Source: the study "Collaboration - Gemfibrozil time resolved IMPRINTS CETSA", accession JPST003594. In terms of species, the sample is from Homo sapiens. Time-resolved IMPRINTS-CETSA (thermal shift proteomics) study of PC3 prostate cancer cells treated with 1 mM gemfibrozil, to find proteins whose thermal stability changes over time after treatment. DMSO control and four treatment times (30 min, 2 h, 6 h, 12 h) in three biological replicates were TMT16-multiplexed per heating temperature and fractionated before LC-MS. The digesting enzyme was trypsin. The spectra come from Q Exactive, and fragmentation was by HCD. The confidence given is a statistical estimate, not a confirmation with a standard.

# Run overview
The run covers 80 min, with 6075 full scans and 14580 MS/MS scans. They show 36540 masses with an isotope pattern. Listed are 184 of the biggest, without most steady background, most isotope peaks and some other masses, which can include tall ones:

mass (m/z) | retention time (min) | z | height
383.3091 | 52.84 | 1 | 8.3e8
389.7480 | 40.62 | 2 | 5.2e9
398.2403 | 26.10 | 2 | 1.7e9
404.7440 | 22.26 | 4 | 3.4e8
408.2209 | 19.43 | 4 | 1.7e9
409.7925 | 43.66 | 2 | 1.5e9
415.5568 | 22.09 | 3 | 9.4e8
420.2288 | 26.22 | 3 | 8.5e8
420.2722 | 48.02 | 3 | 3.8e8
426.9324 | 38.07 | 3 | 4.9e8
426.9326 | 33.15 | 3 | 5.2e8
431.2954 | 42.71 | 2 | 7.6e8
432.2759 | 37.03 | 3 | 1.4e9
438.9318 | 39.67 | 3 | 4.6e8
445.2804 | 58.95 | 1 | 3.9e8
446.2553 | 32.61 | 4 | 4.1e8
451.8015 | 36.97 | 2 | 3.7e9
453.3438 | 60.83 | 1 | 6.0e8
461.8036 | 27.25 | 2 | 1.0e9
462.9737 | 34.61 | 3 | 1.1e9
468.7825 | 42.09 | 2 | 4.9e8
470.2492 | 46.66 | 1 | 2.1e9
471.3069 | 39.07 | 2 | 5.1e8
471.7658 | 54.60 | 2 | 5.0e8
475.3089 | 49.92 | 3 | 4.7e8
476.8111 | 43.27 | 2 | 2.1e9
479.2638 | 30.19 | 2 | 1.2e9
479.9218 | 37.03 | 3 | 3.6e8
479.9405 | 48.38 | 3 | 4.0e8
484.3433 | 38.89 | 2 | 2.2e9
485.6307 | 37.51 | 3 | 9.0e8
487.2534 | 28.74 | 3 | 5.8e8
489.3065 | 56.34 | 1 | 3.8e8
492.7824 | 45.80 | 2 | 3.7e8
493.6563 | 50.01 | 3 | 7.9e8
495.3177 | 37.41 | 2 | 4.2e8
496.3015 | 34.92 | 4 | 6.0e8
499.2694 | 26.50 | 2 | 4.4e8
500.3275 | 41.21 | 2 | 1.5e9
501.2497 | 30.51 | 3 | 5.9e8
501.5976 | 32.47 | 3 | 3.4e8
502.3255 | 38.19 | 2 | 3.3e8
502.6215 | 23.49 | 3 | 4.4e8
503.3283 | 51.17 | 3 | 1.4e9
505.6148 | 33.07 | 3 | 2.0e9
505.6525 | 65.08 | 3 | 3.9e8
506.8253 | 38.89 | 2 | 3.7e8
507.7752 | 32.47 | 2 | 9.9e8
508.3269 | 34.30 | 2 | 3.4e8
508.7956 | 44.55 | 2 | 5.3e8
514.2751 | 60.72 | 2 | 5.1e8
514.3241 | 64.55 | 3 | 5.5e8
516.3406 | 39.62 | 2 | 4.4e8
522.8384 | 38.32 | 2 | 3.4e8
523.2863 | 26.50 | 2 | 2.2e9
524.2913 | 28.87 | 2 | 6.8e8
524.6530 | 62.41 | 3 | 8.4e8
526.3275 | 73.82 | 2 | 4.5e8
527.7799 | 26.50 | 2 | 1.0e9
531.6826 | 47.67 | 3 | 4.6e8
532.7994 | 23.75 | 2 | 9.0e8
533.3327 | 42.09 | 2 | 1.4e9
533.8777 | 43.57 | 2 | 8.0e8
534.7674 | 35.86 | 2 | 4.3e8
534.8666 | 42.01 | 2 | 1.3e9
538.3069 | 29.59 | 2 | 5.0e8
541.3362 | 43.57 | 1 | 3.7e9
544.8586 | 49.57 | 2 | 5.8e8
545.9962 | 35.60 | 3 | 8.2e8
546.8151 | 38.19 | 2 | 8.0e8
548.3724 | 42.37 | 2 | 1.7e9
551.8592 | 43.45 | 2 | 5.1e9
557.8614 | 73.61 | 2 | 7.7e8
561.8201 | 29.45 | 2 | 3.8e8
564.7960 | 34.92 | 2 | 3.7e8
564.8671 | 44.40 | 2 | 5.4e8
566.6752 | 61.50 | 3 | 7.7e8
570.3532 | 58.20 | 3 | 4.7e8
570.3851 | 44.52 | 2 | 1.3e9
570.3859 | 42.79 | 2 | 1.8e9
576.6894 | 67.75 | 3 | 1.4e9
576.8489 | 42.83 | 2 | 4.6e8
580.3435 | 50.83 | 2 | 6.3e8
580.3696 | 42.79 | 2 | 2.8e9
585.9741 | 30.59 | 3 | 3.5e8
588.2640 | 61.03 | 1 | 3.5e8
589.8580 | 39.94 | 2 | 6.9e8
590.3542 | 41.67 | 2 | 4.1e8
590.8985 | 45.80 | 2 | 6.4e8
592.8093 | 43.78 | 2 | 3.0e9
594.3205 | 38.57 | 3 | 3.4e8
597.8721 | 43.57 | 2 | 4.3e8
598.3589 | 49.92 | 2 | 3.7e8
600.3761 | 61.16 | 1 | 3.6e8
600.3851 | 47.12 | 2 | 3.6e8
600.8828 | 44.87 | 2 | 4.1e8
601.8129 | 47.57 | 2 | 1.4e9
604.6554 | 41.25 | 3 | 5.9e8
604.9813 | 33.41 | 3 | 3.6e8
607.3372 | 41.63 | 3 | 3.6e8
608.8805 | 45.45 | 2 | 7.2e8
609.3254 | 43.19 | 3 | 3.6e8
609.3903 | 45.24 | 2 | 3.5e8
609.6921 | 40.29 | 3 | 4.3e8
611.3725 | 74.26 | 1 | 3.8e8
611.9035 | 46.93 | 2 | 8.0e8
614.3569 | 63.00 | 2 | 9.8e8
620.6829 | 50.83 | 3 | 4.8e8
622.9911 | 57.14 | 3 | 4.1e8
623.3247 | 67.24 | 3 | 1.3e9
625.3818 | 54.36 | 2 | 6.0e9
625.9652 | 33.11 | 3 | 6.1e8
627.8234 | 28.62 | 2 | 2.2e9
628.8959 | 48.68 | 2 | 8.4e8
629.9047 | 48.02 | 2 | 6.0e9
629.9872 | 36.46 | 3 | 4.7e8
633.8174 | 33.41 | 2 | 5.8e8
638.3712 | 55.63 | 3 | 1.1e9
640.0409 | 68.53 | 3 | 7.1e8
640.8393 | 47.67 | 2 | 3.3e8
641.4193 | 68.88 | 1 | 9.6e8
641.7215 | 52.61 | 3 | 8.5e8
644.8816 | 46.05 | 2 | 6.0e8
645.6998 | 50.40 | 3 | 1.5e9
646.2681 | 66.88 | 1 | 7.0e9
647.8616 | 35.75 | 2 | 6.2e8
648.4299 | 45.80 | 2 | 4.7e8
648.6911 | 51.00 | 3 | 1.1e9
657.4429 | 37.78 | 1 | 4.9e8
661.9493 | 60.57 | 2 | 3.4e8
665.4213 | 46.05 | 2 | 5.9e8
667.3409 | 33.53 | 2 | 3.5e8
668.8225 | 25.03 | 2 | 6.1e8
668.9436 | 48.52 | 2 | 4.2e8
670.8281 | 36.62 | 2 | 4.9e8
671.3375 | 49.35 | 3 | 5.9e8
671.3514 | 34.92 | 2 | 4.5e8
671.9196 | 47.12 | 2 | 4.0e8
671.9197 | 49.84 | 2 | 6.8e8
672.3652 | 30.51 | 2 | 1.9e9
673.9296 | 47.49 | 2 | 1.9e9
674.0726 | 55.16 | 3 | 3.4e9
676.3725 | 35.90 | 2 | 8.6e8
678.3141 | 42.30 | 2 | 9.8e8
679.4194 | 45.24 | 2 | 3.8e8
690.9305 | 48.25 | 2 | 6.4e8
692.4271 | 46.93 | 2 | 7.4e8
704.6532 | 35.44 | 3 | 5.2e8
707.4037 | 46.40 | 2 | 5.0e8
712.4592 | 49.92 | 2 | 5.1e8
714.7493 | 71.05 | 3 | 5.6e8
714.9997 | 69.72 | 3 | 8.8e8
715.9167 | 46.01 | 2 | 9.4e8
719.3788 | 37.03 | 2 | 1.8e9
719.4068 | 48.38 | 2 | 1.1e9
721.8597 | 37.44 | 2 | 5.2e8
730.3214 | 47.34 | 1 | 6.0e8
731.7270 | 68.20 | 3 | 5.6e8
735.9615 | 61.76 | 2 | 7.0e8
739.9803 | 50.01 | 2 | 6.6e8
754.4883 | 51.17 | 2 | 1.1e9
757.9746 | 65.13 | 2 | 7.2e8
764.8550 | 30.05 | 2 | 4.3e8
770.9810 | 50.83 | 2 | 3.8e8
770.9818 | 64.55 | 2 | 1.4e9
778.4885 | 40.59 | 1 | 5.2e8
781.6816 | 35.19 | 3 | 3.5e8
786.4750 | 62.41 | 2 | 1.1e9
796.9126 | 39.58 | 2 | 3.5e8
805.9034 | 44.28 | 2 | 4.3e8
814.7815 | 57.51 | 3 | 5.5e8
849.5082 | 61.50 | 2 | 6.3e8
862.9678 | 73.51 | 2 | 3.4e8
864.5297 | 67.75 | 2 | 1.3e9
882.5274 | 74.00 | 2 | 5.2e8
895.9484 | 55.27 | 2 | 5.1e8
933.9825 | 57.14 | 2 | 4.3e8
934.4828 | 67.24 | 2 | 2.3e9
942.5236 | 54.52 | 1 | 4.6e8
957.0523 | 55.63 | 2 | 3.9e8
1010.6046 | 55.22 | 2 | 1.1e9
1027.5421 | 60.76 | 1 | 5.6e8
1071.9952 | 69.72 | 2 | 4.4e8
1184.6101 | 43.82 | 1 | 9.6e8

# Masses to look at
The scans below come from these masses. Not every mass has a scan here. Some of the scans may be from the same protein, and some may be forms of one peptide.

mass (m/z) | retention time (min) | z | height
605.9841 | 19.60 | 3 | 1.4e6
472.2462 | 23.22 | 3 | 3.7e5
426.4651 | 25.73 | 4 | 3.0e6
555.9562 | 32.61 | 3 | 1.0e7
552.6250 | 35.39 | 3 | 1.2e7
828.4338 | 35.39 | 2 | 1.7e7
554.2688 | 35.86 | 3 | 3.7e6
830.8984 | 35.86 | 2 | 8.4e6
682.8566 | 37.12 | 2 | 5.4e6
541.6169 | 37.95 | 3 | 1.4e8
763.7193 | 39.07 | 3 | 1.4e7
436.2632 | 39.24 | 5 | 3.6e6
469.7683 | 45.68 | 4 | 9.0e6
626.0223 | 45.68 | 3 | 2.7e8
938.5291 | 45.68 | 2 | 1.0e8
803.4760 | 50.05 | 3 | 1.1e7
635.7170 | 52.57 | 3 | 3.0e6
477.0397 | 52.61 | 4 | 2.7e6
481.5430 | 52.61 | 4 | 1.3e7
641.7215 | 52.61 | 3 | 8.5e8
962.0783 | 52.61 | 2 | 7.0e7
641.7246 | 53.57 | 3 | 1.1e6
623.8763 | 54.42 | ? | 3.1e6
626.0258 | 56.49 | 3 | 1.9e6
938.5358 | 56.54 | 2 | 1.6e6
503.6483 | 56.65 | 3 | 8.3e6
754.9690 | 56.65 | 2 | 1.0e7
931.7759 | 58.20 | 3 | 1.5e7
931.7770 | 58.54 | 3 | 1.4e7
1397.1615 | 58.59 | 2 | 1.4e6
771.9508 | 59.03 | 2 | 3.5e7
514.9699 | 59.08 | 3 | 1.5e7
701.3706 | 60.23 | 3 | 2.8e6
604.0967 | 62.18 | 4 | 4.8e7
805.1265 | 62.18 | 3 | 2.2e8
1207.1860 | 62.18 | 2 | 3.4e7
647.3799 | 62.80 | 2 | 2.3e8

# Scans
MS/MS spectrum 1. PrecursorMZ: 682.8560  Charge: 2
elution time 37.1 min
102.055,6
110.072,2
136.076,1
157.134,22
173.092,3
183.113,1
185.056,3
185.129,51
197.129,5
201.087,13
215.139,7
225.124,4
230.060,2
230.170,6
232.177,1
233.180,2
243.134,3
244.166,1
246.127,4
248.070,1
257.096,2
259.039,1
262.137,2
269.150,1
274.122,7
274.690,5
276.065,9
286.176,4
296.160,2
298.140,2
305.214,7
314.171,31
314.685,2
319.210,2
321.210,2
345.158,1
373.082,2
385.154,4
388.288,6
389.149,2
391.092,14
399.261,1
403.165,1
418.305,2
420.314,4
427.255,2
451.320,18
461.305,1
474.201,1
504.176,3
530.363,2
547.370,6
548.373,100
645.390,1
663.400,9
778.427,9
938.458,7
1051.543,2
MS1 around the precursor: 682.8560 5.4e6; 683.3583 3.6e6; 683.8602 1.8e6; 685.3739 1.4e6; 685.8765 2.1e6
Best match: IAELC[+57.0215]DDPK[+304.2071]
Certainty: very strong, 99%
Other contenders: n/a
Protein: Vinculin (VCL, P18206)
Ion assignments: immonium E (102.055) | a2 (157.134) | int AE-CO (173.092) | b2 (185.129) | int AE (201.087) | int EL-CO (215.139) | int EL-H2O (225.124) | int EL (243.134) | int LC[+57.0215]-CO (246.127) | int C[+57.0215]D-CO (248.070) | int LC[+57.0215] (274.122) | int C[+57.0215]D (276.065) | a3 (286.176) | b3-H2O (296.160) | whole tag (305.214) | b3 (314.171) | int ELC[+57.0215]-H2O (385.154) | int LC[+57.0215]D (389.149) | int C[+57.0215]DD (391.092) | a4 (399.261) | int ELC[+57.0215] (403.165) | b4 (427.255) | y1 (451.320) | int AELC[+57.0215] (474.201) | int LC[+57.0215]DD (504.176) | y2-H2O (530.363) | y2 (548.373) | y3-H2O (645.390) | y3 (663.400) | y4 (778.427) | y5 (938.458) | y6 (1051.543)

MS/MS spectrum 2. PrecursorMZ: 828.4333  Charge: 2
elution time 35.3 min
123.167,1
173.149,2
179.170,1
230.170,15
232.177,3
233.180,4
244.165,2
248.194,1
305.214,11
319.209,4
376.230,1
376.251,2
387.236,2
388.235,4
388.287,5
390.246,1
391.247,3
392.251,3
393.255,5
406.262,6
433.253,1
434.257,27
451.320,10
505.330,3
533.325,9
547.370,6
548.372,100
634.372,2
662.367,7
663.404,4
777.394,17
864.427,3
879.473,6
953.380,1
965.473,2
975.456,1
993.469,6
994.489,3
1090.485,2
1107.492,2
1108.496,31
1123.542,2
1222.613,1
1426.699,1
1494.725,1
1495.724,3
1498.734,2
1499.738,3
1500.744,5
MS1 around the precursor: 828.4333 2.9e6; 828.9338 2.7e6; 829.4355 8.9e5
Best match: [+304.2071]-EVEN[+0.9840]SEDPK[+304.2071]
Certainty: very strong, 99%
Other contenders: n/a
Protein: Vinculin (VCL, P18206)
Ion assignments: whole tag (305.214) | a1 (406.262) | b1 (434.257) | y1 (451.320) | a2 (505.330) | b2 (533.325) | y2 (548.372) | a3 (634.372) | b3 (662.367) | y3 (663.404) | b4 (777.394) | b5 (864.427) | y5 (879.473) | a6 (965.473) | b6-H2O (975.456) | b6 (993.469) | b7-H2O (1090.485) | b7 (1108.496) | y7 (1123.542) | y8 (1222.613)

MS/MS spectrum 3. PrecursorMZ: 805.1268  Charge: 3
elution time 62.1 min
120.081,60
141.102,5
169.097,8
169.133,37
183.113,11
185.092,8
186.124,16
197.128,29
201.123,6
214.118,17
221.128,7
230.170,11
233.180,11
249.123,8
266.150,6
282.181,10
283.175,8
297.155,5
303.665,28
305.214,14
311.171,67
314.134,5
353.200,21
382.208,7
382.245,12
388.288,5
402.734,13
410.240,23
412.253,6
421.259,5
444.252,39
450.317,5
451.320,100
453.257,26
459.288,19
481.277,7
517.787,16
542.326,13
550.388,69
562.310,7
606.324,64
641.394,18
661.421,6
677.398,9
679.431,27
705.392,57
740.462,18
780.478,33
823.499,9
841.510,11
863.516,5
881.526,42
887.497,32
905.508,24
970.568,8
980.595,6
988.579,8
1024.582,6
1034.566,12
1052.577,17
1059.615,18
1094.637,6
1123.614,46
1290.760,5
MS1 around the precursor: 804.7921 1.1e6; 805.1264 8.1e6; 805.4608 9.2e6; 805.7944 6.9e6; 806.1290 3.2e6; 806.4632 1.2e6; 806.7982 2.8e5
Best match: [+304.2071]-PGM[+15.9949]VVTFAPVNVTTEVK[+304.2071]
Certainty: very strong, 98%
Other contenders: n/a
Protein: Elongation factor 1-alpha 1 (EEF1A1, P68104) (or a close relative)
Ion assignments: immonium F (120.081) | int AP-CO (141.102) | int AP (169.097) | int PV-CO (169.133) | int VT-H2O (183.113) | int VN-CO (186.124) | int PV (197.128) | int VT (201.123) | int VN (214.118) | int TF-CO (221.128) | int TF (249.123) | whole tag (305.214) | int PVN (311.171) | int APVN (382.208) | int PVNV (410.240) | y1 (451.320) | b2 (459.288) | b3-CH4SO (542.326) | y2 (550.388) | b3 (606.324) | b4-CH4SO (641.394) | y3-H2O (661.421) | a4 (677.398) | y3 (679.431) | b4 (705.392) | b5-CH4SO (740.462) | y4 (780.478) | b6-CH4SO (841.510) | y5-H2O (863.516) | y5 (881.526) | b6-H2O (887.497) | b6 (905.508) | y6 (980.595) | b7-CH4SO (988.579) | a7 (1024.582) | b7-H2O (1034.566) | b7 (1052.577) | b8-CH4SO (1059.615) | y7 (1094.637) | b8 (1123.614) | y9 (1290.760)

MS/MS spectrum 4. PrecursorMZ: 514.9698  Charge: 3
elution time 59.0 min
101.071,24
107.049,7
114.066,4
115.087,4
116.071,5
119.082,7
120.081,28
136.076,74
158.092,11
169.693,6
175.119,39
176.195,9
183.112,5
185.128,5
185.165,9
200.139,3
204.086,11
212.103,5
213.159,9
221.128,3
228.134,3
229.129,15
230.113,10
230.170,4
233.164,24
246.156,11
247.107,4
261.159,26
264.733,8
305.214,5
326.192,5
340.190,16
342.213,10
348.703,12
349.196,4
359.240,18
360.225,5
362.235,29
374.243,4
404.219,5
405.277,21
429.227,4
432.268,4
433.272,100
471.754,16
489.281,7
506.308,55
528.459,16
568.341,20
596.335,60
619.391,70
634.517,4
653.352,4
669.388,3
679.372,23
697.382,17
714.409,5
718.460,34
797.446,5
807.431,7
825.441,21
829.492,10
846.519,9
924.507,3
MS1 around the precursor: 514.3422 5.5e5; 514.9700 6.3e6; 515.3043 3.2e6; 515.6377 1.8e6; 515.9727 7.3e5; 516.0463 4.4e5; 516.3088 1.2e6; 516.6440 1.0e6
Best match: [+304.2071]-GAYTQVIFLAR
Certainty: very strong, 99%
Other contenders: n/a
Protein: Lysosomal alpha-glucosidase (GAA, P10253)
Ion assignments: immonium Q (101.071) | immonium F (120.081) | immonium Y (136.076) | y1-NH3 (158.092) | y1 (175.119) | int LA (185.128) | int VI-CO (185.165) | int QV-CO (200.139) | int TQ-H2O (212.103) | int VI (213.159) | int QV (228.134) | y2-NH3 (229.129) | int TQ (230.113) | int IF-CO (233.164) | y2 (246.156) | int IF (261.159) | whole tag (305.214) | y3-NH3 (342.213) | y3 (359.240) | int VIF (360.225) | b1 (362.235) | int IFL (374.243) | a2 (405.277) | b2 (433.272) | y4-NH3 (489.281) | y4 (506.308) | a3 (568.341) | b3 (596.335) | y5 (619.391) | a4 (669.388) | b4-H2O (679.372) | b4 (697.382) | y6 (718.460) | a5 (797.446) | b5-H2O (807.431) | b5 (825.441) | y7-NH3 (829.492) | y7 (846.519) | b6 (924.507)

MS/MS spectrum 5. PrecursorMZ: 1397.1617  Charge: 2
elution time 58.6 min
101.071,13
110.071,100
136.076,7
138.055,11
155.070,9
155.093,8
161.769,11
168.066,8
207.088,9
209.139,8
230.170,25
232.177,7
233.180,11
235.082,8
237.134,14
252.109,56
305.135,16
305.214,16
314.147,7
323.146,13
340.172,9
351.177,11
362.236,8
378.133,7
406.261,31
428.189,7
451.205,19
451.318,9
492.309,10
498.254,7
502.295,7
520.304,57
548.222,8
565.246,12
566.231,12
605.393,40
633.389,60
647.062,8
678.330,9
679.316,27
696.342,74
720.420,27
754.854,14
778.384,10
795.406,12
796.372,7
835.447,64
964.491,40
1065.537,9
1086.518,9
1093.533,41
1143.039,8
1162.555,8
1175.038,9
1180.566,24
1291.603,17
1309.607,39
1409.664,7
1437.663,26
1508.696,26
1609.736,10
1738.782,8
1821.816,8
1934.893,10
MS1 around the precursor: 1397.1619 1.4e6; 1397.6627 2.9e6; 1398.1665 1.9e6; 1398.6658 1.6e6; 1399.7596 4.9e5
Best match: [+304.2071]-TNISDEESEQATEM[+15.9949]LVHNAQNL
Certainty: very strong, 99%
Other contenders: n/a
Protein: Vinculin (VCL, P18206)
Ion assignments: immonium Q (101.071) | immonium H (110.071) | int VH-CO (209.139) | int VH (237.134) | int HN (252.109) | whole tag (305.214) | int NAQ (314.147) | int HNA (323.146) | int VHN (351.177) | int TEM[+15.9949] (378.133) | b1 (406.261) | int NAQN (428.189) | int HNAQ (451.205) | a2 (492.309) | b2-H2O (502.295) | b2 (520.304) | a3 (605.393) | b3 (633.389) | y6-NH3 (679.316) | y6 (696.342) | b4 (720.420) | y7-NH3 (778.384) | y7 (795.406) | b5 (835.447) | b6 (964.491) | a7 (1065.537) | b7 (1093.533) | b8-H2O (1162.555) | b18^2+ (1175.038) | b8 (1180.566) | b9-H2O (1291.603) | b9 (1309.607) | a10 (1409.664) | b10 (1437.663) | b11 (1508.696) | b12 (1609.736) | b13 (1738.782)

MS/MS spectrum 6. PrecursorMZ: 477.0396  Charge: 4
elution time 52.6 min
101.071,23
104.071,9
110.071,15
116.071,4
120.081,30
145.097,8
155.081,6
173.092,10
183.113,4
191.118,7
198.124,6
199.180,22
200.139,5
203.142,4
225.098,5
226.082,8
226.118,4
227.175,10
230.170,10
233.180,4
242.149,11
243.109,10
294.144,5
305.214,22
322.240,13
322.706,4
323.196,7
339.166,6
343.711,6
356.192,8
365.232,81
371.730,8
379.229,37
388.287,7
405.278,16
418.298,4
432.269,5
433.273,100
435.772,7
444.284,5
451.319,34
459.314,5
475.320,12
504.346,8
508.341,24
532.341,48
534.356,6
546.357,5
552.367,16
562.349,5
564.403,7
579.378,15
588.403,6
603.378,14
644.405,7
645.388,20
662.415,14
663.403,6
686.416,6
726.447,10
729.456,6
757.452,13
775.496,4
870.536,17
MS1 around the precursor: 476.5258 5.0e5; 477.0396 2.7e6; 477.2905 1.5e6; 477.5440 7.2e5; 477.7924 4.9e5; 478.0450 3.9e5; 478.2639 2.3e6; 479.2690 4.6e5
Best match: [+304.2071]-QVAT[-18.0106]ALQNLQTK[+304.2071]
Certainty: strong, 90%
Other contenders: n/a
Protein: Vinculin (VCL, P18206)
Ion assignments: immonium Q (101.071) | int AT[-18.0106]A (226.118) | whole tag (305.214) | int LQN (356.192) | a1 (405.278) | b1 (433.273) | y1 (451.319) | a2 (504.346) | b2 (532.341) | y2-H2O (534.356) | y2 (552.367) | b3 (603.378) | y3-H2O (662.415) | y3-NH3 (663.403) | b4 (686.416) | a5 (729.456) | b5 (757.452) | y4-H2O (775.496) | b6 (870.536)

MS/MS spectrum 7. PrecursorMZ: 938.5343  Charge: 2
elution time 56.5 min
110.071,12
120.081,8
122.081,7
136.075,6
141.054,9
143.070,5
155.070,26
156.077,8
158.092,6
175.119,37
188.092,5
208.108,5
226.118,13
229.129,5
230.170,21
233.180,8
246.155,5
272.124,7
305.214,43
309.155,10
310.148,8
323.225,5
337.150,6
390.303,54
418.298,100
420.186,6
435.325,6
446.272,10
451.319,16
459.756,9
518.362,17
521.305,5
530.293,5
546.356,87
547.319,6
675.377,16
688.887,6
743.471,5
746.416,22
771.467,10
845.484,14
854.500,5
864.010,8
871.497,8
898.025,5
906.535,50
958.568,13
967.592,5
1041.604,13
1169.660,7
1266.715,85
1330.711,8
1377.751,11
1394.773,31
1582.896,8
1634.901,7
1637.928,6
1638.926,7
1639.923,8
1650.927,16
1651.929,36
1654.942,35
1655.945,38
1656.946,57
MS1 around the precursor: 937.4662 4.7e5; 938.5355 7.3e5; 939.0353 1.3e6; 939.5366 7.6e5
Best match: [+304.2071]-IQPQM[+15.9949]LVAGATSIAR
Certainty: very strong, 99%
Other contenders: n/a
Protein: Vinculin (VCL, P18206)
Ion assignments: y1-NH3 (158.092) | y1 (175.119) | y2-NH3 (229.129) | y2 (246.155) | whole tag (305.214) | a1 (390.303) | b1 (418.298) | y4 (446.272) | a2 (518.362) | y5-NH3 (530.293) | b2 (546.356) | y5 (547.319) | y7 (675.377) | a4 (743.471) | y8 (746.416) | b4 (771.467) | y9 (845.484) | b5-CH4SO (854.500) | precursor-CH4SO^2+ (906.535) | y10 (958.568) | b6-CH4SO (967.592) | y11-CH4SO (1041.604) | y12-CH4SO (1169.660) | y13-CH4SO (1266.715) | y13 (1330.711) | y14-CH4SO (1394.773)

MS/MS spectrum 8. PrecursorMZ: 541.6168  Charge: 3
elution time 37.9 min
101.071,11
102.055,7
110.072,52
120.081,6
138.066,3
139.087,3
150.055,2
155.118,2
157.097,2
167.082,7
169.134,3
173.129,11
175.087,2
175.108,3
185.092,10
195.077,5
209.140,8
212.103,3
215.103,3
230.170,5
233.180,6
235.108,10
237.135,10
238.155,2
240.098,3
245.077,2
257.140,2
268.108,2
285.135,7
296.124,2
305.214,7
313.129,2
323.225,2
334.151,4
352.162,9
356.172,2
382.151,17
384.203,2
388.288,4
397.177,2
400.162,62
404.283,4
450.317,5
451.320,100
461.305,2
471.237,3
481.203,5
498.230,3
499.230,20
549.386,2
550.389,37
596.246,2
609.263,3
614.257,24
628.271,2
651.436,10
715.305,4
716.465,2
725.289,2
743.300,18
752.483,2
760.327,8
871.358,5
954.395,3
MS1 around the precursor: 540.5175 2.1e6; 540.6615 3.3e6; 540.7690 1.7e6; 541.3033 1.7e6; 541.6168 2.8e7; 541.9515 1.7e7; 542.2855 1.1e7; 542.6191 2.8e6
Best match: DFHVDEQTTVK[+304.2071]
Certainty: very strong, 99%
Other contenders: n/a
Protein: Alpha-1-antiproteinase (SERPINA1, P34955, Bos taurus), a common contaminant
Ion assignments: immonium Q (101.071) | immonium E (102.055) | immonium H (110.072) | immonium F (120.081) | int HV-CO (209.140) | int VD (215.103) | a2 (235.108) | int HV (237.135) | int DE (245.077) | int FH-CO (257.140) | int FH (285.135) | whole tag (305.214) | int HVD (352.162) | b3-H2O (382.151) | int FHV (384.203) | b3 (400.162) | y1 (451.320) | a4 (471.237) | int HVDE (481.203) | b4 (499.230) | y2 (550.389) | b5-H2O (596.246) | b5 (614.257) | y3 (651.436) | a6 (715.305) | b6-H2O (725.289) | b6 (743.300) | y4 (752.483) | b7 (871.358) | b8-H2O (954.395)

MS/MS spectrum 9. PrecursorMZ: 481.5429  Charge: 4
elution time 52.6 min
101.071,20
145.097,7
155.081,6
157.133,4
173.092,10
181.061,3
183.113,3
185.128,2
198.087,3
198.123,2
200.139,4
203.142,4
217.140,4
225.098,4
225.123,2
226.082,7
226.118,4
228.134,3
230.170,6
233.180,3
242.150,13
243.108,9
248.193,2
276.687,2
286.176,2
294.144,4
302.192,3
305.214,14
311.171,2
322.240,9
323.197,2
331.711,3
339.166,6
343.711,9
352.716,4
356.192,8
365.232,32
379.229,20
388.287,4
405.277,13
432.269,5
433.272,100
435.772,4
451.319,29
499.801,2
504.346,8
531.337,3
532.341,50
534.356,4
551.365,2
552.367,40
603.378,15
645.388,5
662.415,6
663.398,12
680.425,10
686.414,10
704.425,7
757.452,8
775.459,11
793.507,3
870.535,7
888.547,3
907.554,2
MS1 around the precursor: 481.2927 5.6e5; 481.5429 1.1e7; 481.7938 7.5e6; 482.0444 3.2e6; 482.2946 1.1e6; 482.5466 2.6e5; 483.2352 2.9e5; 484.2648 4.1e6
Against scan 6, the neutral mass is about 18.01 Da heavier. Shared peaks include scan 6's b1, b2, b3, y1 and y2. Shifted by that mass: that scan's b4 to 704.425, b5 to 775.459, b6 to 888.547.
Best match: [+304.2071]-QVATALQNLQTK[+304.2071]
Certainty: very strong, 99%
Other contenders: n/a
Protein: Vinculin (VCL, P18206)
Ion assignments: immonium Q (101.071) | int AT-CO (145.097) | int AT-H2O (155.081) | int AL-CO (157.133) | int AT (173.092) | int AL (185.128) | int NL-CO (200.139) | int NL (228.134) | int LQ (242.150) | int QN (243.108) | y2^2+ (276.687) | int TAL (286.176) | whole tag (305.214) | y3-H2O^2+ (331.711) | int LQN (356.192) | a1 (405.277) | b1 (433.272) | y1 (451.319) | a2 (504.346) | b2 (532.341) | y2-H2O (534.356) | y2 (552.367) | b3 (603.378) | y3-H2O (662.415) | y3-NH3 (663.398) | y3 (680.425) | b4-H2O (686.414) | b4 (704.425) | b5-H2O (757.452) | b5 (775.459) | y4 (793.507) | b6-H2O (870.535) | b6 (888.547) | y5 (907.554)

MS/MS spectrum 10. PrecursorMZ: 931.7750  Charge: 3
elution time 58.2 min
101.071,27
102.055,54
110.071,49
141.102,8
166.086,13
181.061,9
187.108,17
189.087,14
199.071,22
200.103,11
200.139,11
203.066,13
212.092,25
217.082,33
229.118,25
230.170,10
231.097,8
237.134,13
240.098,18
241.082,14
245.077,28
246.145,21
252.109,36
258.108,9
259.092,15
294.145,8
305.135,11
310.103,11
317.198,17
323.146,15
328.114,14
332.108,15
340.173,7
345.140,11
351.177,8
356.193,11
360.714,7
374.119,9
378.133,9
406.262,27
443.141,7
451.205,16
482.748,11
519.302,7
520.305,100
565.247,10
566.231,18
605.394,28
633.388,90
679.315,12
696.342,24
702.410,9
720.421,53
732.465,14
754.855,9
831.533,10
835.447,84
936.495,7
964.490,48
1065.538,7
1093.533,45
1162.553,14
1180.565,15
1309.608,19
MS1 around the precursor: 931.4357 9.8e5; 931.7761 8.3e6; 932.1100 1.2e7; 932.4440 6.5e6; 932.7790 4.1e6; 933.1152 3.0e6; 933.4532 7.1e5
Same neutral mass as scan 5, at another charge and at about the same time. Recurring here: that scan's b3, b4, b5, b6, b7, b8, b9 and y6.
Best match: [+304.2071]-TNISDEESEQATEM[+15.9949]LVHNAQNL
Certainty: very strong, 99%
Other contenders: n/a
Protein: Vinculin (VCL, P18206)
Ion assignments: immonium Q (101.071) | immonium E (102.055) | immonium H (110.071) | int ES-CO (189.087) | int ES-H2O (199.071) | int QA (200.103) | int SD (203.066) | int ES (217.082) | y2-NH3 (229.118) | int TE (231.097) | int VH (237.134) | int EQ-H2O (240.098) | int EE-H2O (241.082) | int DE (245.077) | y2 (246.145) | int HN (252.109) | int EQ (258.108) | int EE (259.092) | int HNA (323.146) | int SDE (332.108) | int SEQ (345.140) | int VHN (351.177) | y3-H2O (356.193) | int DEE (374.119) | int TEM[+15.9949] (378.133) | b1 (406.262) | int HNAQ (451.205) | b2 (520.305) | a3 (605.394) | b3 (633.388) | y6-NH3 (679.315) | y6 (696.342) | b4-H2O (702.410) | b4 (720.421) | b5 (835.447) | a6 (936.495) | b6 (964.490) | a7 (1065.538) | b7 (1093.533) | b8-H2O (1162.553) | b8 (1180.565) | b9 (1309.608)

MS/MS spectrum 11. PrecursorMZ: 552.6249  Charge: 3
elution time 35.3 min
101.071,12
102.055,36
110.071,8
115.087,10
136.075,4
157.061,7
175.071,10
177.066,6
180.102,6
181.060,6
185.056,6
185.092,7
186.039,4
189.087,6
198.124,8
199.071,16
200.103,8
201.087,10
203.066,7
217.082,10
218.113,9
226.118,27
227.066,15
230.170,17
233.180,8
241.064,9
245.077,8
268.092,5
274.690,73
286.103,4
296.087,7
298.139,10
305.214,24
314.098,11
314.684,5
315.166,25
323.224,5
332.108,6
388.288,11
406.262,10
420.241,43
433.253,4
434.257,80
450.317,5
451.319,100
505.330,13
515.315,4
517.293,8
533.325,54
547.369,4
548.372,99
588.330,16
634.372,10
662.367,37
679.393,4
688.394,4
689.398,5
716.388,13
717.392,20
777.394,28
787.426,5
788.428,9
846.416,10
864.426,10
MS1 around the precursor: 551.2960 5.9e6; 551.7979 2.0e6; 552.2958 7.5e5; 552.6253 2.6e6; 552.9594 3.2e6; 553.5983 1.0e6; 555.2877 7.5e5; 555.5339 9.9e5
The same neutral mass as scan 2, at another charge and at about the same time. The peaks in common include scan 2's b1, b2, b3, b4, b5, y1 and y2.
Best match: [+304.2071]-EVEN[+0.9840]SEDPK[+304.2071]
Certainty: very strong, 99%
Other contenders: n/a
Protein: Vinculin (VCL, P18206)
Ion assignments: immonium E (102.055) | int N[+0.9840]S-CO (175.071) | int N[+0.9840]S-H2O (185.056) | int SE-CO (189.087) | int SE-H2O (199.071) | int N[+0.9840]S (203.066) | int SE (217.082) | int EN[+0.9840]-H2O (227.066) | int EN[+0.9840] (245.077) | y2^2+ (274.690) | whole tag (305.214) | int EN[+0.9840]S-H2O (314.098) | int EN[+0.9840]S (332.108) | a1 (406.262) | b1 (434.257) | y1 (451.319) | a2 (505.330) | b2-H2O (515.315) | b2 (533.325) | y2 (548.372) | a3 (634.372) | b3 (662.367) | b4 (777.394) | b5-H2O (846.416) | b5 (864.426)

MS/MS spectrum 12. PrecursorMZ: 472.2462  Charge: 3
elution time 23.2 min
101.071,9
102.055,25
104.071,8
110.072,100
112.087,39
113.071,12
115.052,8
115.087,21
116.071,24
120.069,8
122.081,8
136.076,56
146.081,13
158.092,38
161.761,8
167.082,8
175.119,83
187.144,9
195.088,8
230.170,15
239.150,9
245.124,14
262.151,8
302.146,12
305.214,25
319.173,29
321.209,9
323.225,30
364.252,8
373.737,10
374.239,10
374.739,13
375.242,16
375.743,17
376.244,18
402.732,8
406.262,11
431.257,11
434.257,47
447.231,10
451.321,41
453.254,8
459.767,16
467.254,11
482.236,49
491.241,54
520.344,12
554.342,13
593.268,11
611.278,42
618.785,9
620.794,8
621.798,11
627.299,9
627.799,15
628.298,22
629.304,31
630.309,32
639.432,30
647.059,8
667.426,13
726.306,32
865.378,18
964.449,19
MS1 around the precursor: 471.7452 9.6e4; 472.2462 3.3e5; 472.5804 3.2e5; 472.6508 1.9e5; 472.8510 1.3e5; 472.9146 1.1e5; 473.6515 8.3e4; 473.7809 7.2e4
Best match: [+304.2071]-EVRN[+0.9840]EYGSR
Certainty: very strong, 99%
Other contenders: n/a
Protein: Far upstream element-binding protein 1 (FUBP1, Q96AE4)
Ion assignments: immonium E (102.055) | immonium R-NH3 (112.087) | immonium Y (136.076) | y1-NH3 (158.092) | y1 (175.119) | y2-NH3 (245.124) | y2 (262.151) | y3-NH3 (302.146) | whole tag (305.214) | y3 (319.173) | b4^2+ (402.732) | a1 (406.262) | b1 (434.257) | b5^2+ (467.254) | y4 (482.236) | y8^2+ (491.241) | y5-H2O (593.268) | y5 (611.278) | y6 (726.306) | y7-NH3 (865.378) | y8-NH3 (964.449)

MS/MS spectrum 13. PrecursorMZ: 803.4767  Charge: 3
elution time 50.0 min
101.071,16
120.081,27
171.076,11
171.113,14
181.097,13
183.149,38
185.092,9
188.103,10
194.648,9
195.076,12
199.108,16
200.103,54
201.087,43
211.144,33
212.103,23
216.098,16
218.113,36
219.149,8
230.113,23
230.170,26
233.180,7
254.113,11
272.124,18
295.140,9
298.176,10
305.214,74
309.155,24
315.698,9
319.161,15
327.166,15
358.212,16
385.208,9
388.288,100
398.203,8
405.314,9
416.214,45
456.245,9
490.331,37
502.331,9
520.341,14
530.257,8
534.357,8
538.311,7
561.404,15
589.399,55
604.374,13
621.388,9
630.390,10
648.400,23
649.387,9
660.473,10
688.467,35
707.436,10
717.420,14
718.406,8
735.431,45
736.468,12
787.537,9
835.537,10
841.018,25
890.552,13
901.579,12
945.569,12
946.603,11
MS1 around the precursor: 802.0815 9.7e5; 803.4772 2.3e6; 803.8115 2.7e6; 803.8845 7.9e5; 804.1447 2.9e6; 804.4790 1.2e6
Best match: NTK[+304.2071]SPLFVGK[+304.2071]VVNPTQA
Certainty: very strong, 99%
Other contenders: n/a
Protein: Alpha-1-antiproteinase (SERPINA1, P34955, Bos taurus), a common contaminant
Ion assignments: immonium Q (101.071) | immonium F (120.081) | a2 (188.103) | y2-H2O (200.103) | y2-NH3 (201.087) | b2 (216.098) | y2 (218.113) | int SPL (298.176) | whole tag (305.214) | int PTQ-H2O (309.155) | b3-H2O^2+ (315.698) | y3 (319.161) | int PTQ (327.166) | int PLF (358.212) | y4-H2O (398.203) | y4 (416.214) | y5 (530.257) | b7-NH3^2+ (538.311) | int VGK[+304.2071] (589.399) | int TK[+304.2071]S (621.388) | b3-H2O (630.390) | b3 (648.400) | int VGK[+304.2071]V (688.467) | a4 (707.436) | b4-H2O (717.420) | b4-NH3 (718.406) | b4 (735.431) | int FVGK[+304.2071] (736.468) | b10^2+ (841.018) | b11^2+ (890.552) | b6 (945.569) | int PLFVGK[+304.2071] (946.603)

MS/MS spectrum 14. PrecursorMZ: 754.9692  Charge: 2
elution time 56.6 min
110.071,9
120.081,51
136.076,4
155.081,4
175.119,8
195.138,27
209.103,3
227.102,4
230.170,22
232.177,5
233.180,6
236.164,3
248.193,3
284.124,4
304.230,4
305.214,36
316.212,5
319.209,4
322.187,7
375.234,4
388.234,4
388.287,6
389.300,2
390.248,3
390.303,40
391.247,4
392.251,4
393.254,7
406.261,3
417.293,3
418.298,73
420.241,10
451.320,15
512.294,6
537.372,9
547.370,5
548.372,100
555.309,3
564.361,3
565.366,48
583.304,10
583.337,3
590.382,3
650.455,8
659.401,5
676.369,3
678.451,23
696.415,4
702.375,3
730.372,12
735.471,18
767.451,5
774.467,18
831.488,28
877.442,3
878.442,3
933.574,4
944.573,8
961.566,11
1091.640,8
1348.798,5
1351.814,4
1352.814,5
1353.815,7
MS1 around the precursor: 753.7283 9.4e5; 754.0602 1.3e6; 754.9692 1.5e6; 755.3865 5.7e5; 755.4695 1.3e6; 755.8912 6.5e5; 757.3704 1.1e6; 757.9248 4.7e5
Best match: [+304.2071]-IFLGPEPK[+304.2071]
Certainty: very strong, 99%
Other contenders: n/a
Protein: Lysosomal alpha-glucosidase (GAA, P10253)
Ion assignments: immonium F (120.081) | int GP (155.081) | int PE (227.102) | int GPE (284.124) | whole tag (305.214) | a1 (390.303) | b1 (418.298) | y1 (451.320) | a2 (537.372) | y2 (548.372) | b2 (565.366) | a3 (650.455) | y3-H2O (659.401) | b3 (678.451) | b4 (735.471) | y4 (774.467) | y5 (831.488) | a6 (933.574) | y6 (944.573) | b6 (961.566) | y7 (1091.640)

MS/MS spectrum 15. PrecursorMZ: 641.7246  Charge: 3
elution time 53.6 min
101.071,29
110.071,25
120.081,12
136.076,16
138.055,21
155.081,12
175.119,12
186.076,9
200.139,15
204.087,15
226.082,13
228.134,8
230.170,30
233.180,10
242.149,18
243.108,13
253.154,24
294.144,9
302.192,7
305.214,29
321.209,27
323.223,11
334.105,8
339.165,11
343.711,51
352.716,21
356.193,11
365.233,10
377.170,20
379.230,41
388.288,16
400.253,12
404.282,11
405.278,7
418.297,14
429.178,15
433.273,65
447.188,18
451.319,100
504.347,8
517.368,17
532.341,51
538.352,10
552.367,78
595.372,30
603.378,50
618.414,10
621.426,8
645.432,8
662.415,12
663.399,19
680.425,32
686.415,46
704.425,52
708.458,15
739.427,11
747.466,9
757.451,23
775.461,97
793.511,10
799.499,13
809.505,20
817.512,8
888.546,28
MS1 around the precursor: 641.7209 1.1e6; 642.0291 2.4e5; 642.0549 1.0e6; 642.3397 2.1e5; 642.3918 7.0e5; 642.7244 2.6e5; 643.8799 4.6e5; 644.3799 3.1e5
Same neutral mass as scan 9, in a different charge state. The peaks in common include that scan's b3, b4, b5, b6, y1, y2, y3 and y4.
Best match: [+304.2071]-QVATALQNLQTK[+304.2071]
Certainty: very strong, 99%
Other contenders: n/a
Protein: Vinculin (VCL, P18206)
Ion assignments: immonium Q (101.071) | int NL-CO (200.139) | int NL (228.134) | int LQ (242.149) | int QN (243.108) | whole tag (305.214) | int LQN (356.193) | a1 (405.278) | b1 (433.273) | y1 (451.319) | a2 (504.347) | b2 (532.341) | y2 (552.367) | b3 (603.378) | y3-H2O (662.415) | y3-NH3 (663.399) | y3 (680.425) | b4-H2O (686.415) | b4 (704.425) | a5 (747.466) | b5-H2O (757.451) | b5 (775.461) | y4 (793.511) | b6 (888.546)

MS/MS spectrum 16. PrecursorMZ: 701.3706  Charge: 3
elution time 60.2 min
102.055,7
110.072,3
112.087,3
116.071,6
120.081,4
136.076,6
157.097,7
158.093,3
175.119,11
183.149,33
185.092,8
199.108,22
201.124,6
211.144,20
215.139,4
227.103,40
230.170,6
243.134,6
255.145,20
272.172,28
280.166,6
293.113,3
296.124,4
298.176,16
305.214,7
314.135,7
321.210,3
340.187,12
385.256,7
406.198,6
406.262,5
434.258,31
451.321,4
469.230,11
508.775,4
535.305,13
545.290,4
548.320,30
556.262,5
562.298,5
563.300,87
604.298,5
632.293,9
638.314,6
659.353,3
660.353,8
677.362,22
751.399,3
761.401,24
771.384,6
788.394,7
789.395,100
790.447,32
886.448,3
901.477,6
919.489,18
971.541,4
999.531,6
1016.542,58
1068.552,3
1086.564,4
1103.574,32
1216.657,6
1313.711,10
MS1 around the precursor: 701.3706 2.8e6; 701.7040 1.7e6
Best match: [+304.2071]-EEPEPLSPELEYIPR
Certainty: very strong, 99%
Other contenders: n/a
Protein: Probable thioesterase PNKD (PNKD, Q8N490)
Ion assignments: immonium E (102.055) | immonium R-NH3 (112.087) | immonium Y (136.076) | int SP-CO (157.097) | y1-NH3 (158.093) | y1 (175.119) | int PL-CO (183.149) | int SP (185.092) | int EP-CO (199.108) | int LS (201.124) | int PL (211.144) | int EL-CO (215.139) | int EP (227.103) | int EL (243.134) | y2-NH3 (255.145) | y2 (272.172) | int PLS-H2O (280.166) | int EY (293.113) | int SPE-H2O (296.124) | int PLS (298.176) | whole tag (305.214) | int SPE (314.135) | int EPL (340.187) | y3 (385.256) | int LEY (406.198) | a1 (406.262) | b1 (434.258) | int PELE (469.230) | y8^2+ (508.775) | a2 (535.305) | b2-H2O (545.290) | y4 (548.320) | b2 (563.300) | int PELEY (632.293) | y5-H2O (659.353) | b3 (660.353) | y5 (677.362) | y13-H2O^2+ (761.401) | b4-H2O (771.384) | b4 (789.395) | y6 (790.447) | b5 (886.448) | y7-H2O (901.477) | y7 (919.489) | a6 (971.541) | b6 (999.531) | y8 (1016.542) | b7-H2O (1068.552) | b7 (1086.564) | y9 (1103.574) | y10 (1216.657) | y11 (1313.711)

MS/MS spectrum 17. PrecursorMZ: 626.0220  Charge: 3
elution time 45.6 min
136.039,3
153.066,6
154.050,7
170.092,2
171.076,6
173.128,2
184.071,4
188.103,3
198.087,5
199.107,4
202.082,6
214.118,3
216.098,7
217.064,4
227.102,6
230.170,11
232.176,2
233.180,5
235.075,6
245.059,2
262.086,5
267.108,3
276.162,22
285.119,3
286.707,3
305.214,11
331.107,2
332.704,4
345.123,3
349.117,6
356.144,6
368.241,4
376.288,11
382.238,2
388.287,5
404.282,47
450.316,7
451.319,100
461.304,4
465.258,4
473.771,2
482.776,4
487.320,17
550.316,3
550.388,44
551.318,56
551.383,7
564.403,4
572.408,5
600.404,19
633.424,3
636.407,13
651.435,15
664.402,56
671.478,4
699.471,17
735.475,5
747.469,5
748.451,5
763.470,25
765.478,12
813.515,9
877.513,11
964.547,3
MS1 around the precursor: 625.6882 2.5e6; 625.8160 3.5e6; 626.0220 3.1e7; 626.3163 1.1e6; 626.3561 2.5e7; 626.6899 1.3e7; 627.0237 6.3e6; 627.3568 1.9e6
Best match: [+304.2071]-VM[+15.9949]LVNSM[+15.9949]NTVK[+304.2071]
Certainty: very strong, 99%
Other contenders: n/a
Protein: Vinculin (VCL, P18206)
Ion assignments: int NS-H2O (184.071) | int NT-CO (188.103) | int NT-H2O (198.087) | int NS (202.082) | int VN (214.118) | int NT (216.098) | int SM[+15.9949]-H2O (217.064) | int SM[+15.9949] (235.075) | int M[+15.9949]N (262.086) | whole tag (305.214) | int NSM[+15.9949]-H2O (331.107) | int NSM[+15.9949] (349.117) | a1 (376.288) | b1 (404.282) | y1 (451.319) | b2-CH4SO (487.320) | y2 (550.388) | b2 (551.318) | b3-CH4SO (600.404) | y3-H2O (633.424) | a3 (636.407) | y3 (651.435) | b3 (664.402) | b4-CH4SO (699.471) | a4 (735.475) | y4-H2O (747.469) | y4-NH3 (748.451) | b4 (763.470) | y4 (765.478) | b5-CH4SO (813.515) | b5 (877.513) | b6 (964.547)

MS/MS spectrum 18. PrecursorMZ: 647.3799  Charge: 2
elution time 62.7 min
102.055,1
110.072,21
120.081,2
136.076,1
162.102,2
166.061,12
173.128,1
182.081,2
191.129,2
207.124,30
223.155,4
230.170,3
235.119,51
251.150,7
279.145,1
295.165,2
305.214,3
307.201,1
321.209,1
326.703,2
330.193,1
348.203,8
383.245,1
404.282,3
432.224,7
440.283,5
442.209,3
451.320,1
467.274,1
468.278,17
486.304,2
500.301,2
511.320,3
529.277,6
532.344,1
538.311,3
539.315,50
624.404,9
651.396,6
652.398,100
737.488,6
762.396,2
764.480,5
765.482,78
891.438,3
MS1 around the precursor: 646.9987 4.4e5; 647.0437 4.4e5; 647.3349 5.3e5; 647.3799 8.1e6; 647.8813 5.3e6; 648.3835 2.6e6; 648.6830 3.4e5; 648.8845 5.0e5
Best match: [+304.2071]-YALLPHLY
Certainty: very strong, 99%
Other contenders: n/a
Protein: Lysosomal alpha-glucosidase (GAA, P10253)
Ion assignments: immonium H (110.072) | immonium Y (136.076) | y1 (182.081) | int PH-CO (207.124) | int HL-CO (223.155) | int PH (235.119) | int HL (251.150) | y2 (295.165) | whole tag (305.214) | int LPH (348.203) | y3 (432.224) | a1 (440.283) | b1 (468.278) | b6^2+ (500.301) | a2 (511.320) | y4 (529.277) | b2 (539.315) | a3 (624.404) | b3 (652.398) | a4 (737.488) | b4 (765.482)

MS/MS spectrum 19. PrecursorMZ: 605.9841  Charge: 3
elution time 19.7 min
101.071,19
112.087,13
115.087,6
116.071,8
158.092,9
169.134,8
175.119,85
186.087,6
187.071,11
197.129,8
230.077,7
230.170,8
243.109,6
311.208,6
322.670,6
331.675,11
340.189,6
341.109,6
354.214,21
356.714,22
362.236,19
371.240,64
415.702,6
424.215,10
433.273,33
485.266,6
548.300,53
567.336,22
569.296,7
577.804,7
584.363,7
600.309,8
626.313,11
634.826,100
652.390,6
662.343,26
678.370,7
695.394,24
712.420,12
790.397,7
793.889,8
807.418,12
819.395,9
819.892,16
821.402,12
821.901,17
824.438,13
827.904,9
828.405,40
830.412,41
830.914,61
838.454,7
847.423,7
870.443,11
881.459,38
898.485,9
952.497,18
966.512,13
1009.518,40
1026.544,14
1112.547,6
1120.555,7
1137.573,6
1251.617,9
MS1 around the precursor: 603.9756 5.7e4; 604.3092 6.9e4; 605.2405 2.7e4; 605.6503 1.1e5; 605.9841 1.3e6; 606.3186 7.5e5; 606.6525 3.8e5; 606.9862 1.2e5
Best match: [+304.2071]-GADNQGAGEQGRPVR
Certainty: very strong, 99%
Other contenders: n/a
Protein: Y-box-binding protein 1 (YBX1, P67809)
Ion assignments: immonium Q (101.071) | immonium R-NH3 (112.087) | y1-NH3 (158.092) | int PV-CO (169.134) | y1 (175.119) | int QG (186.087) | int AD (187.071) | int PV (197.129) | int DN (230.077) | int NQ (243.109) | y3-NH3 (354.214) | y6^2+ (356.714) | b1 (362.236) | y3 (371.240) | b2 (433.273) | y9^2+ (485.266) | b3 (548.300) | y5-NH3 (567.336) | y11-NH3^2+ (569.296) | y11^2+ (577.804) | y5 (584.363) | precursor-NH3^3+ (600.309) | y12-NH3^2+ (626.313) | y12^2+ (634.826) | b4 (662.343) | y6-NH3 (695.394) | y6 (712.420) | b5 (790.397) | y7-NH3 (824.438) | b6 (847.423) | y8-NH3 (881.459) | y8 (898.485) | y9-NH3 (952.497) | y10-NH3 (1009.518) | y10 (1026.544) | y11-NH3 (1137.573) | y12-NH3 (1251.617)

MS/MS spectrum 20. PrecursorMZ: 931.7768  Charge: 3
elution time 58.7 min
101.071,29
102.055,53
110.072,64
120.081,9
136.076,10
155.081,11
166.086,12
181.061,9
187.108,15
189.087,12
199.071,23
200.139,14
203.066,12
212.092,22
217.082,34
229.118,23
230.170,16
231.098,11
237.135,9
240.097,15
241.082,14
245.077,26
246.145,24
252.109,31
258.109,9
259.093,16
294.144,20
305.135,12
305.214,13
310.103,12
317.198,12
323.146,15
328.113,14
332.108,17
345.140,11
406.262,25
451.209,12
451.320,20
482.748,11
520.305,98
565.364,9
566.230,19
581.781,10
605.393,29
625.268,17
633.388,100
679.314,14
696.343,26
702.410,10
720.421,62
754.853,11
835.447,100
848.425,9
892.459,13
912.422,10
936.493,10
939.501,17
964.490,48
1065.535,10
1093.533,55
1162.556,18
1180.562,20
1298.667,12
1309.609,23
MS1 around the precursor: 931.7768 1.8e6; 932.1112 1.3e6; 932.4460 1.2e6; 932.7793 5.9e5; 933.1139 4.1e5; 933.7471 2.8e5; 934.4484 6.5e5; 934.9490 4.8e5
Same neutral mass as scan 5, at another charge and at about the same time. Shared peaks include scan 5's b3, b4, b5, b6, b7, b8, b9 and y6.
Best match: [+304.2071]-TNISDEESEQATEM[+15.9949]LVHNAQNL
Certainty: very strong, 99%
Other contenders: n/a
Protein: Vinculin (VCL, P18206)
Ion assignments: immonium Q (101.071) | immonium E (102.055) | immonium H (110.072) | int ES-CO (189.087) | int ES-H2O (199.071) | int SD (203.066) | int ES (217.082) | y2-NH3 (229.118) | int TE (231.098) | int VH (237.135) | int EQ-H2O (240.097) | int EE-H2O (241.082) | int DE (245.077) | y2 (246.145) | int HN (252.109) | int EQ (258.109) | int EE (259.093) | whole tag (305.214) | int HNA (323.146) | int SDE (332.108) | int SEQ (345.140) | b1 (406.262) | b2 (520.305) | a3 (605.393) | b3 (633.388) | y6-NH3 (679.314) | y6 (696.343) | b4-H2O (702.410) | b4 (720.421) | b5 (835.447) | a6 (936.493) | b6 (964.490) | a7 (1065.535) | b7 (1093.533) | b8-H2O (1162.556) | b8 (1180.562) | b9 (1309.609)

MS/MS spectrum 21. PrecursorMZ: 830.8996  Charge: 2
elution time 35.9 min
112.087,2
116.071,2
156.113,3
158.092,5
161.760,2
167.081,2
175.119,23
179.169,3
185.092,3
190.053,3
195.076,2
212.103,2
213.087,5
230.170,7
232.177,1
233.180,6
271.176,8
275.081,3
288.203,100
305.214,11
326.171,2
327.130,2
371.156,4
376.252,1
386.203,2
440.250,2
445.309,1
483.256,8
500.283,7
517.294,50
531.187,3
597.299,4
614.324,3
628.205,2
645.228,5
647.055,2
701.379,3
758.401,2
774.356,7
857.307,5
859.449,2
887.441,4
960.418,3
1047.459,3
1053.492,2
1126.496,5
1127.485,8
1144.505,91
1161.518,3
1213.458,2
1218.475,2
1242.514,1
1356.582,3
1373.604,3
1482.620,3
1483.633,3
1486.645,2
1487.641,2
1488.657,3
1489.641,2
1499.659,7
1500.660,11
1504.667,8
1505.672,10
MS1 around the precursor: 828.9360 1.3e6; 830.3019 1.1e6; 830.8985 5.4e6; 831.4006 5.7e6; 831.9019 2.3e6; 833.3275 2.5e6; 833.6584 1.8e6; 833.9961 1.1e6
Best match: [+304.2071]-PDPSGEC[+57.0215]NPDLR
Certainty: very strong, 99%
Other contenders: n/a
Protein: Histone-binding protein RBBP7 (RBBP7, Q16576) (or a close relative)
Ion assignments: immonium R-NH3 (112.087) | y1-NH3 (158.092) | int PS-H2O (167.081) | y1 (175.119) | int PS (185.092) | int NP (212.103) | int DP (213.087) | y2-NH3 (271.176) | int C[+57.0215]N (275.081) | y2 (288.203) | whole tag (305.214) | int PDL (326.171) | int NPD (327.130) | int PSGE (371.156) | y3-NH3 (386.203) | y4-NH3 (483.256) | y4 (500.283) | b2 (517.294) | int PSGEC[+57.0215] (531.187) | y5-NH3 (597.299) | y5 (614.324) | int PSGEC[+57.0215]N (645.228) | b4 (701.379) | b5 (758.401) | y6 (774.356) | a6 (859.449) | b6 (887.441) | y8 (960.418) | y10-H2O (1126.496) | y10-NH3 (1127.485) | y10 (1144.505) | b8 (1161.518) | y11-NH3 (1242.514) | b10 (1373.604)

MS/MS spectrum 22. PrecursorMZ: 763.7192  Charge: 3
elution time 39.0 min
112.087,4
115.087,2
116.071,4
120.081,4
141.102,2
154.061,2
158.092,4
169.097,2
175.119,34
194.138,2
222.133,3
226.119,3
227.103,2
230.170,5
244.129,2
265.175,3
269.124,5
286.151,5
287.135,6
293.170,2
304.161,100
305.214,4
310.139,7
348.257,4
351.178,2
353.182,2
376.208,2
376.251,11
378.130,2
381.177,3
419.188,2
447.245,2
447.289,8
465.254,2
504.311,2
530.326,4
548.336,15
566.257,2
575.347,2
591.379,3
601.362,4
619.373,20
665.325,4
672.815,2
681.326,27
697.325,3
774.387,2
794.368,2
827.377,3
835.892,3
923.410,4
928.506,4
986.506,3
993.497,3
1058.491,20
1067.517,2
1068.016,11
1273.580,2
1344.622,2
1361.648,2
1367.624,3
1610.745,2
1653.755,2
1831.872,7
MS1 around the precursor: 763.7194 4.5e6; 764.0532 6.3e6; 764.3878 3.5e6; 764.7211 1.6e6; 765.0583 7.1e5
Best match: [+304.2071]-AATAPPDAPNREEVFDER
Certainty: very strong, 99%
Other contenders: n/a
Protein: Vinculin (VCL, P18206)
Ion assignments: immonium R-NH3 (112.087) | immonium F (120.081) | int AP-CO (141.102) | y1-NH3 (158.092) | int AP (169.097) | y1 (175.119) | int ATA-H2O (226.119) | int ATA (244.129) | y2-H2O (286.151) | y2-NH3 (287.135) | y2 (304.161) | whole tag (305.214) | int PPD (310.139) | a1 (348.257) | b1 (376.251) | int APPD (381.177) | y3 (419.188) | b2 (447.289) | b3-H2O (530.326) | b3 (548.336) | y4 (566.257) | a4 (591.379) | b4-H2O (601.362) | b4 (619.373) | y5 (665.325) | y11-NH3^2+ (672.815) | y11^2+ (681.326) | y6 (794.368) | y14-NH3^2+ (827.377) | y14^2+ (835.892) | y7 (923.410) | b7 (928.506) | b16^2+ (993.497) | y10-NH3 (1273.580) | y11-NH3 (1344.622) | y11 (1361.648) | y14-NH3 (1653.755)

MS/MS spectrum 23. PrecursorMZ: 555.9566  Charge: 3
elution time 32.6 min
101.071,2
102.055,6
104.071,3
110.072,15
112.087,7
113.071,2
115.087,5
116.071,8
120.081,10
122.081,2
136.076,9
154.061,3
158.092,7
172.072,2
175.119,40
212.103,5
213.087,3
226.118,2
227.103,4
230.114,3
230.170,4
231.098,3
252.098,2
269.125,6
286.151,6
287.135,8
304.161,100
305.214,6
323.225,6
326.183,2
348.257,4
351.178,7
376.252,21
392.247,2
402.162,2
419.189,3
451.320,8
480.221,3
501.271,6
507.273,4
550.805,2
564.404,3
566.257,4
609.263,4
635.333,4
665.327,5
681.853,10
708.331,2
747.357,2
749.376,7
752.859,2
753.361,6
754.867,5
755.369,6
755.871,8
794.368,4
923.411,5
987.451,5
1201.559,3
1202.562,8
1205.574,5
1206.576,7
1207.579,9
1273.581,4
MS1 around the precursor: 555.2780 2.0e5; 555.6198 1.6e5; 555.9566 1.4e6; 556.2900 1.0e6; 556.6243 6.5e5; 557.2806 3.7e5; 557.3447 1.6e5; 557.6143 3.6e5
Compared with scan 22, the neutral mass is about 623.29 Da lighter. The peaks in common include scan 22's b1, y1, y2, y3, y4, y5, y6 and y7. Shifted by that mass, divided by the ion's charge: that scan's b16^2+ to 681.853 (b9^2+ here).
Best match: [+304.2071]-APNREEVFDER
Certainty: very strong, 99%
Other contenders: n/a
Protein: Vinculin (VCL, P18206)
Ion assignments: immonium E (102.055) | immonium R-NH3 (112.087) | immonium F (120.081) | y1-NH3 (158.092) | y1 (175.119) | int PN (212.103) | y2-H2O (286.151) | y2-NH3 (287.135) | y2 (304.161) | whole tag (305.214) | a1 (348.257) | b1 (376.252) | y3-NH3 (402.162) | y3 (419.189) | b6^2+ (501.271) | b7^2+ (550.805) | y4 (566.257) | y5 (665.327) | b9^2+ (681.853) | y6 (794.368) | y7 (923.411) | y10-NH3 (1273.581)

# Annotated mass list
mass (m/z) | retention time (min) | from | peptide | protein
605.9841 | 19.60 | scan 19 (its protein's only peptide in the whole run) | [+304.2071]-GADNQGAGEQGRPVR | YBX1 (rests on one peptide)
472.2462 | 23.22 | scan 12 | [+304.2071]-EVRN[+0.9840]EYGSR | FUBP1
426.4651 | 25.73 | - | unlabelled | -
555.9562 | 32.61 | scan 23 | [+304.2071]-APNREEVFDER | VCL
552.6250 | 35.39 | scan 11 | [+304.2071]-EVEN[+0.9840]SEDPK[+304.2071] | VCL
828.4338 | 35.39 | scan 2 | [+304.2071]-EVEN[+0.9840]SEDPK[+304.2071] | VCL
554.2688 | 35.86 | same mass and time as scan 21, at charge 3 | [+304.2071]-PDPSGEC[+57.0215]NPDLR | RBBP7 (or a close relative)
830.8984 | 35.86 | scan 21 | [+304.2071]-PDPSGEC[+57.0215]NPDLR | RBBP7 (or a close relative)
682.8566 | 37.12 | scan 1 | IAELC[+57.0215]DDPK[+304.2071] | VCL
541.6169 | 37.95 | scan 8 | DFHVDEQTTVK[+304.2071] | SERPINA1 of Bos taurus, a contaminant
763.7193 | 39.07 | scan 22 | [+304.2071]-AATAPPDAPNREEVFDER | VCL
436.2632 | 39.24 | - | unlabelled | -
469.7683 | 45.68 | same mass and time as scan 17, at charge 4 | [+304.2071]-VM[+15.9949]LVNSM[+15.9949]NTVK[+304.2071] | VCL
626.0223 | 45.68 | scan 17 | [+304.2071]-VM[+15.9949]LVNSM[+15.9949]NTVK[+304.2071] | VCL
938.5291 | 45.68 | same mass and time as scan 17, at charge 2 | [+304.2071]-VM[+15.9949]LVNSM[+15.9949]NTVK[+304.2071] | VCL
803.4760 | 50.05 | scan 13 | NTK[+304.2071]SPLFVGK[+304.2071]VVNPTQA | SERPINA1 of Bos taurus, a contaminant
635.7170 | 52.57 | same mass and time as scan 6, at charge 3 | [+304.2071]-QVAT[-18.0106]ALQNLQTK[+304.2071] | VCL
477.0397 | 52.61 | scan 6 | [+304.2071]-QVAT[-18.0106]ALQNLQTK[+304.2071] | VCL
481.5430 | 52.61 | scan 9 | [+304.2071]-QVATALQNLQTK[+304.2071] | VCL
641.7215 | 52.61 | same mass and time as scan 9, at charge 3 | [+304.2071]-QVATALQNLQTK[+304.2071] | VCL
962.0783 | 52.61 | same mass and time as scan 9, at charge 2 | [+304.2071]-QVATALQNLQTK[+304.2071] | VCL
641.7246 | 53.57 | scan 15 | [+304.2071]-QVATALQNLQTK[+304.2071] | VCL
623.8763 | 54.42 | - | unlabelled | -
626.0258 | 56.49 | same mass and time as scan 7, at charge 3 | [+304.2071]-IQPQM[+15.9949]LVAGATSIAR | VCL
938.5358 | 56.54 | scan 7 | [+304.2071]-IQPQM[+15.9949]LVAGATSIAR | VCL
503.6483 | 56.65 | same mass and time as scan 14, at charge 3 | [+304.2071]-IFLGPEPK[+304.2071] | GAA
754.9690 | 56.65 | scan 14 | [+304.2071]-IFLGPEPK[+304.2071] | GAA
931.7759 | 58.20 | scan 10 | [+304.2071]-TNISDEESEQATEM[+15.9949]LVHNAQNL | VCL
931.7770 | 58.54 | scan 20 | [+304.2071]-TNISDEESEQATEM[+15.9949]LVHNAQNL | VCL
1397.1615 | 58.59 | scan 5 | [+304.2071]-TNISDEESEQATEM[+15.9949]LVHNAQNL | VCL
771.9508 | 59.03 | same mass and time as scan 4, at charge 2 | [+304.2071]-GAYTQVIFLAR | GAA
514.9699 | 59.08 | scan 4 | [+304.2071]-GAYTQVIFLAR | GAA
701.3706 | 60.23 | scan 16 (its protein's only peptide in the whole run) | [+304.2071]-EEPEPLSPELEYIPR | PNKD (rests on one peptide)
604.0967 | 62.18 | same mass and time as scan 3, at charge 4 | [+304.2071]-PGM[+15.9949]VVTFAPVNVTTEVK[+304.2071] | EEF1A1 (or a close relative)
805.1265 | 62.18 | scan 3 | [+304.2071]-PGM[+15.9949]VVTFAPVNVTTEVK[+304.2071] | EEF1A1 (or a close relative)
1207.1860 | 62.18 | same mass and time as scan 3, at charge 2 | [+304.2071]-PGM[+15.9949]VVTFAPVNVTTEVK[+304.2071] | EEF1A1 (or a close relative)
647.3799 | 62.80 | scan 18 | [+304.2071]-YALLPHLY | GAA

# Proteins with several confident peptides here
- Scans 1, 2, 5, 6, 7, 9, 10, 11, 15, 17, 20, 22 and 23: 8 peptides of Vinculin (VCL, P18206). These scans cover residues 189-199, 418-426, 465-476, 612-629, 744-758, 770-778 and 1077-1098 of its 1134 residues.
- Scans 4, 14 and 18: 3 peptides of Lysosomal alpha-glucosidase (GAA, P10253). These scans cover residues 341-348, 703-710 and 871-881 of its 952 residues.
- Scans 8 and 13: 2 peptides of Alpha-1-antiproteinase (SERPINA1, P34955, Bos taurus), a common contaminant. These scans cover residues 229-239 and 400-416 of its 416 residues.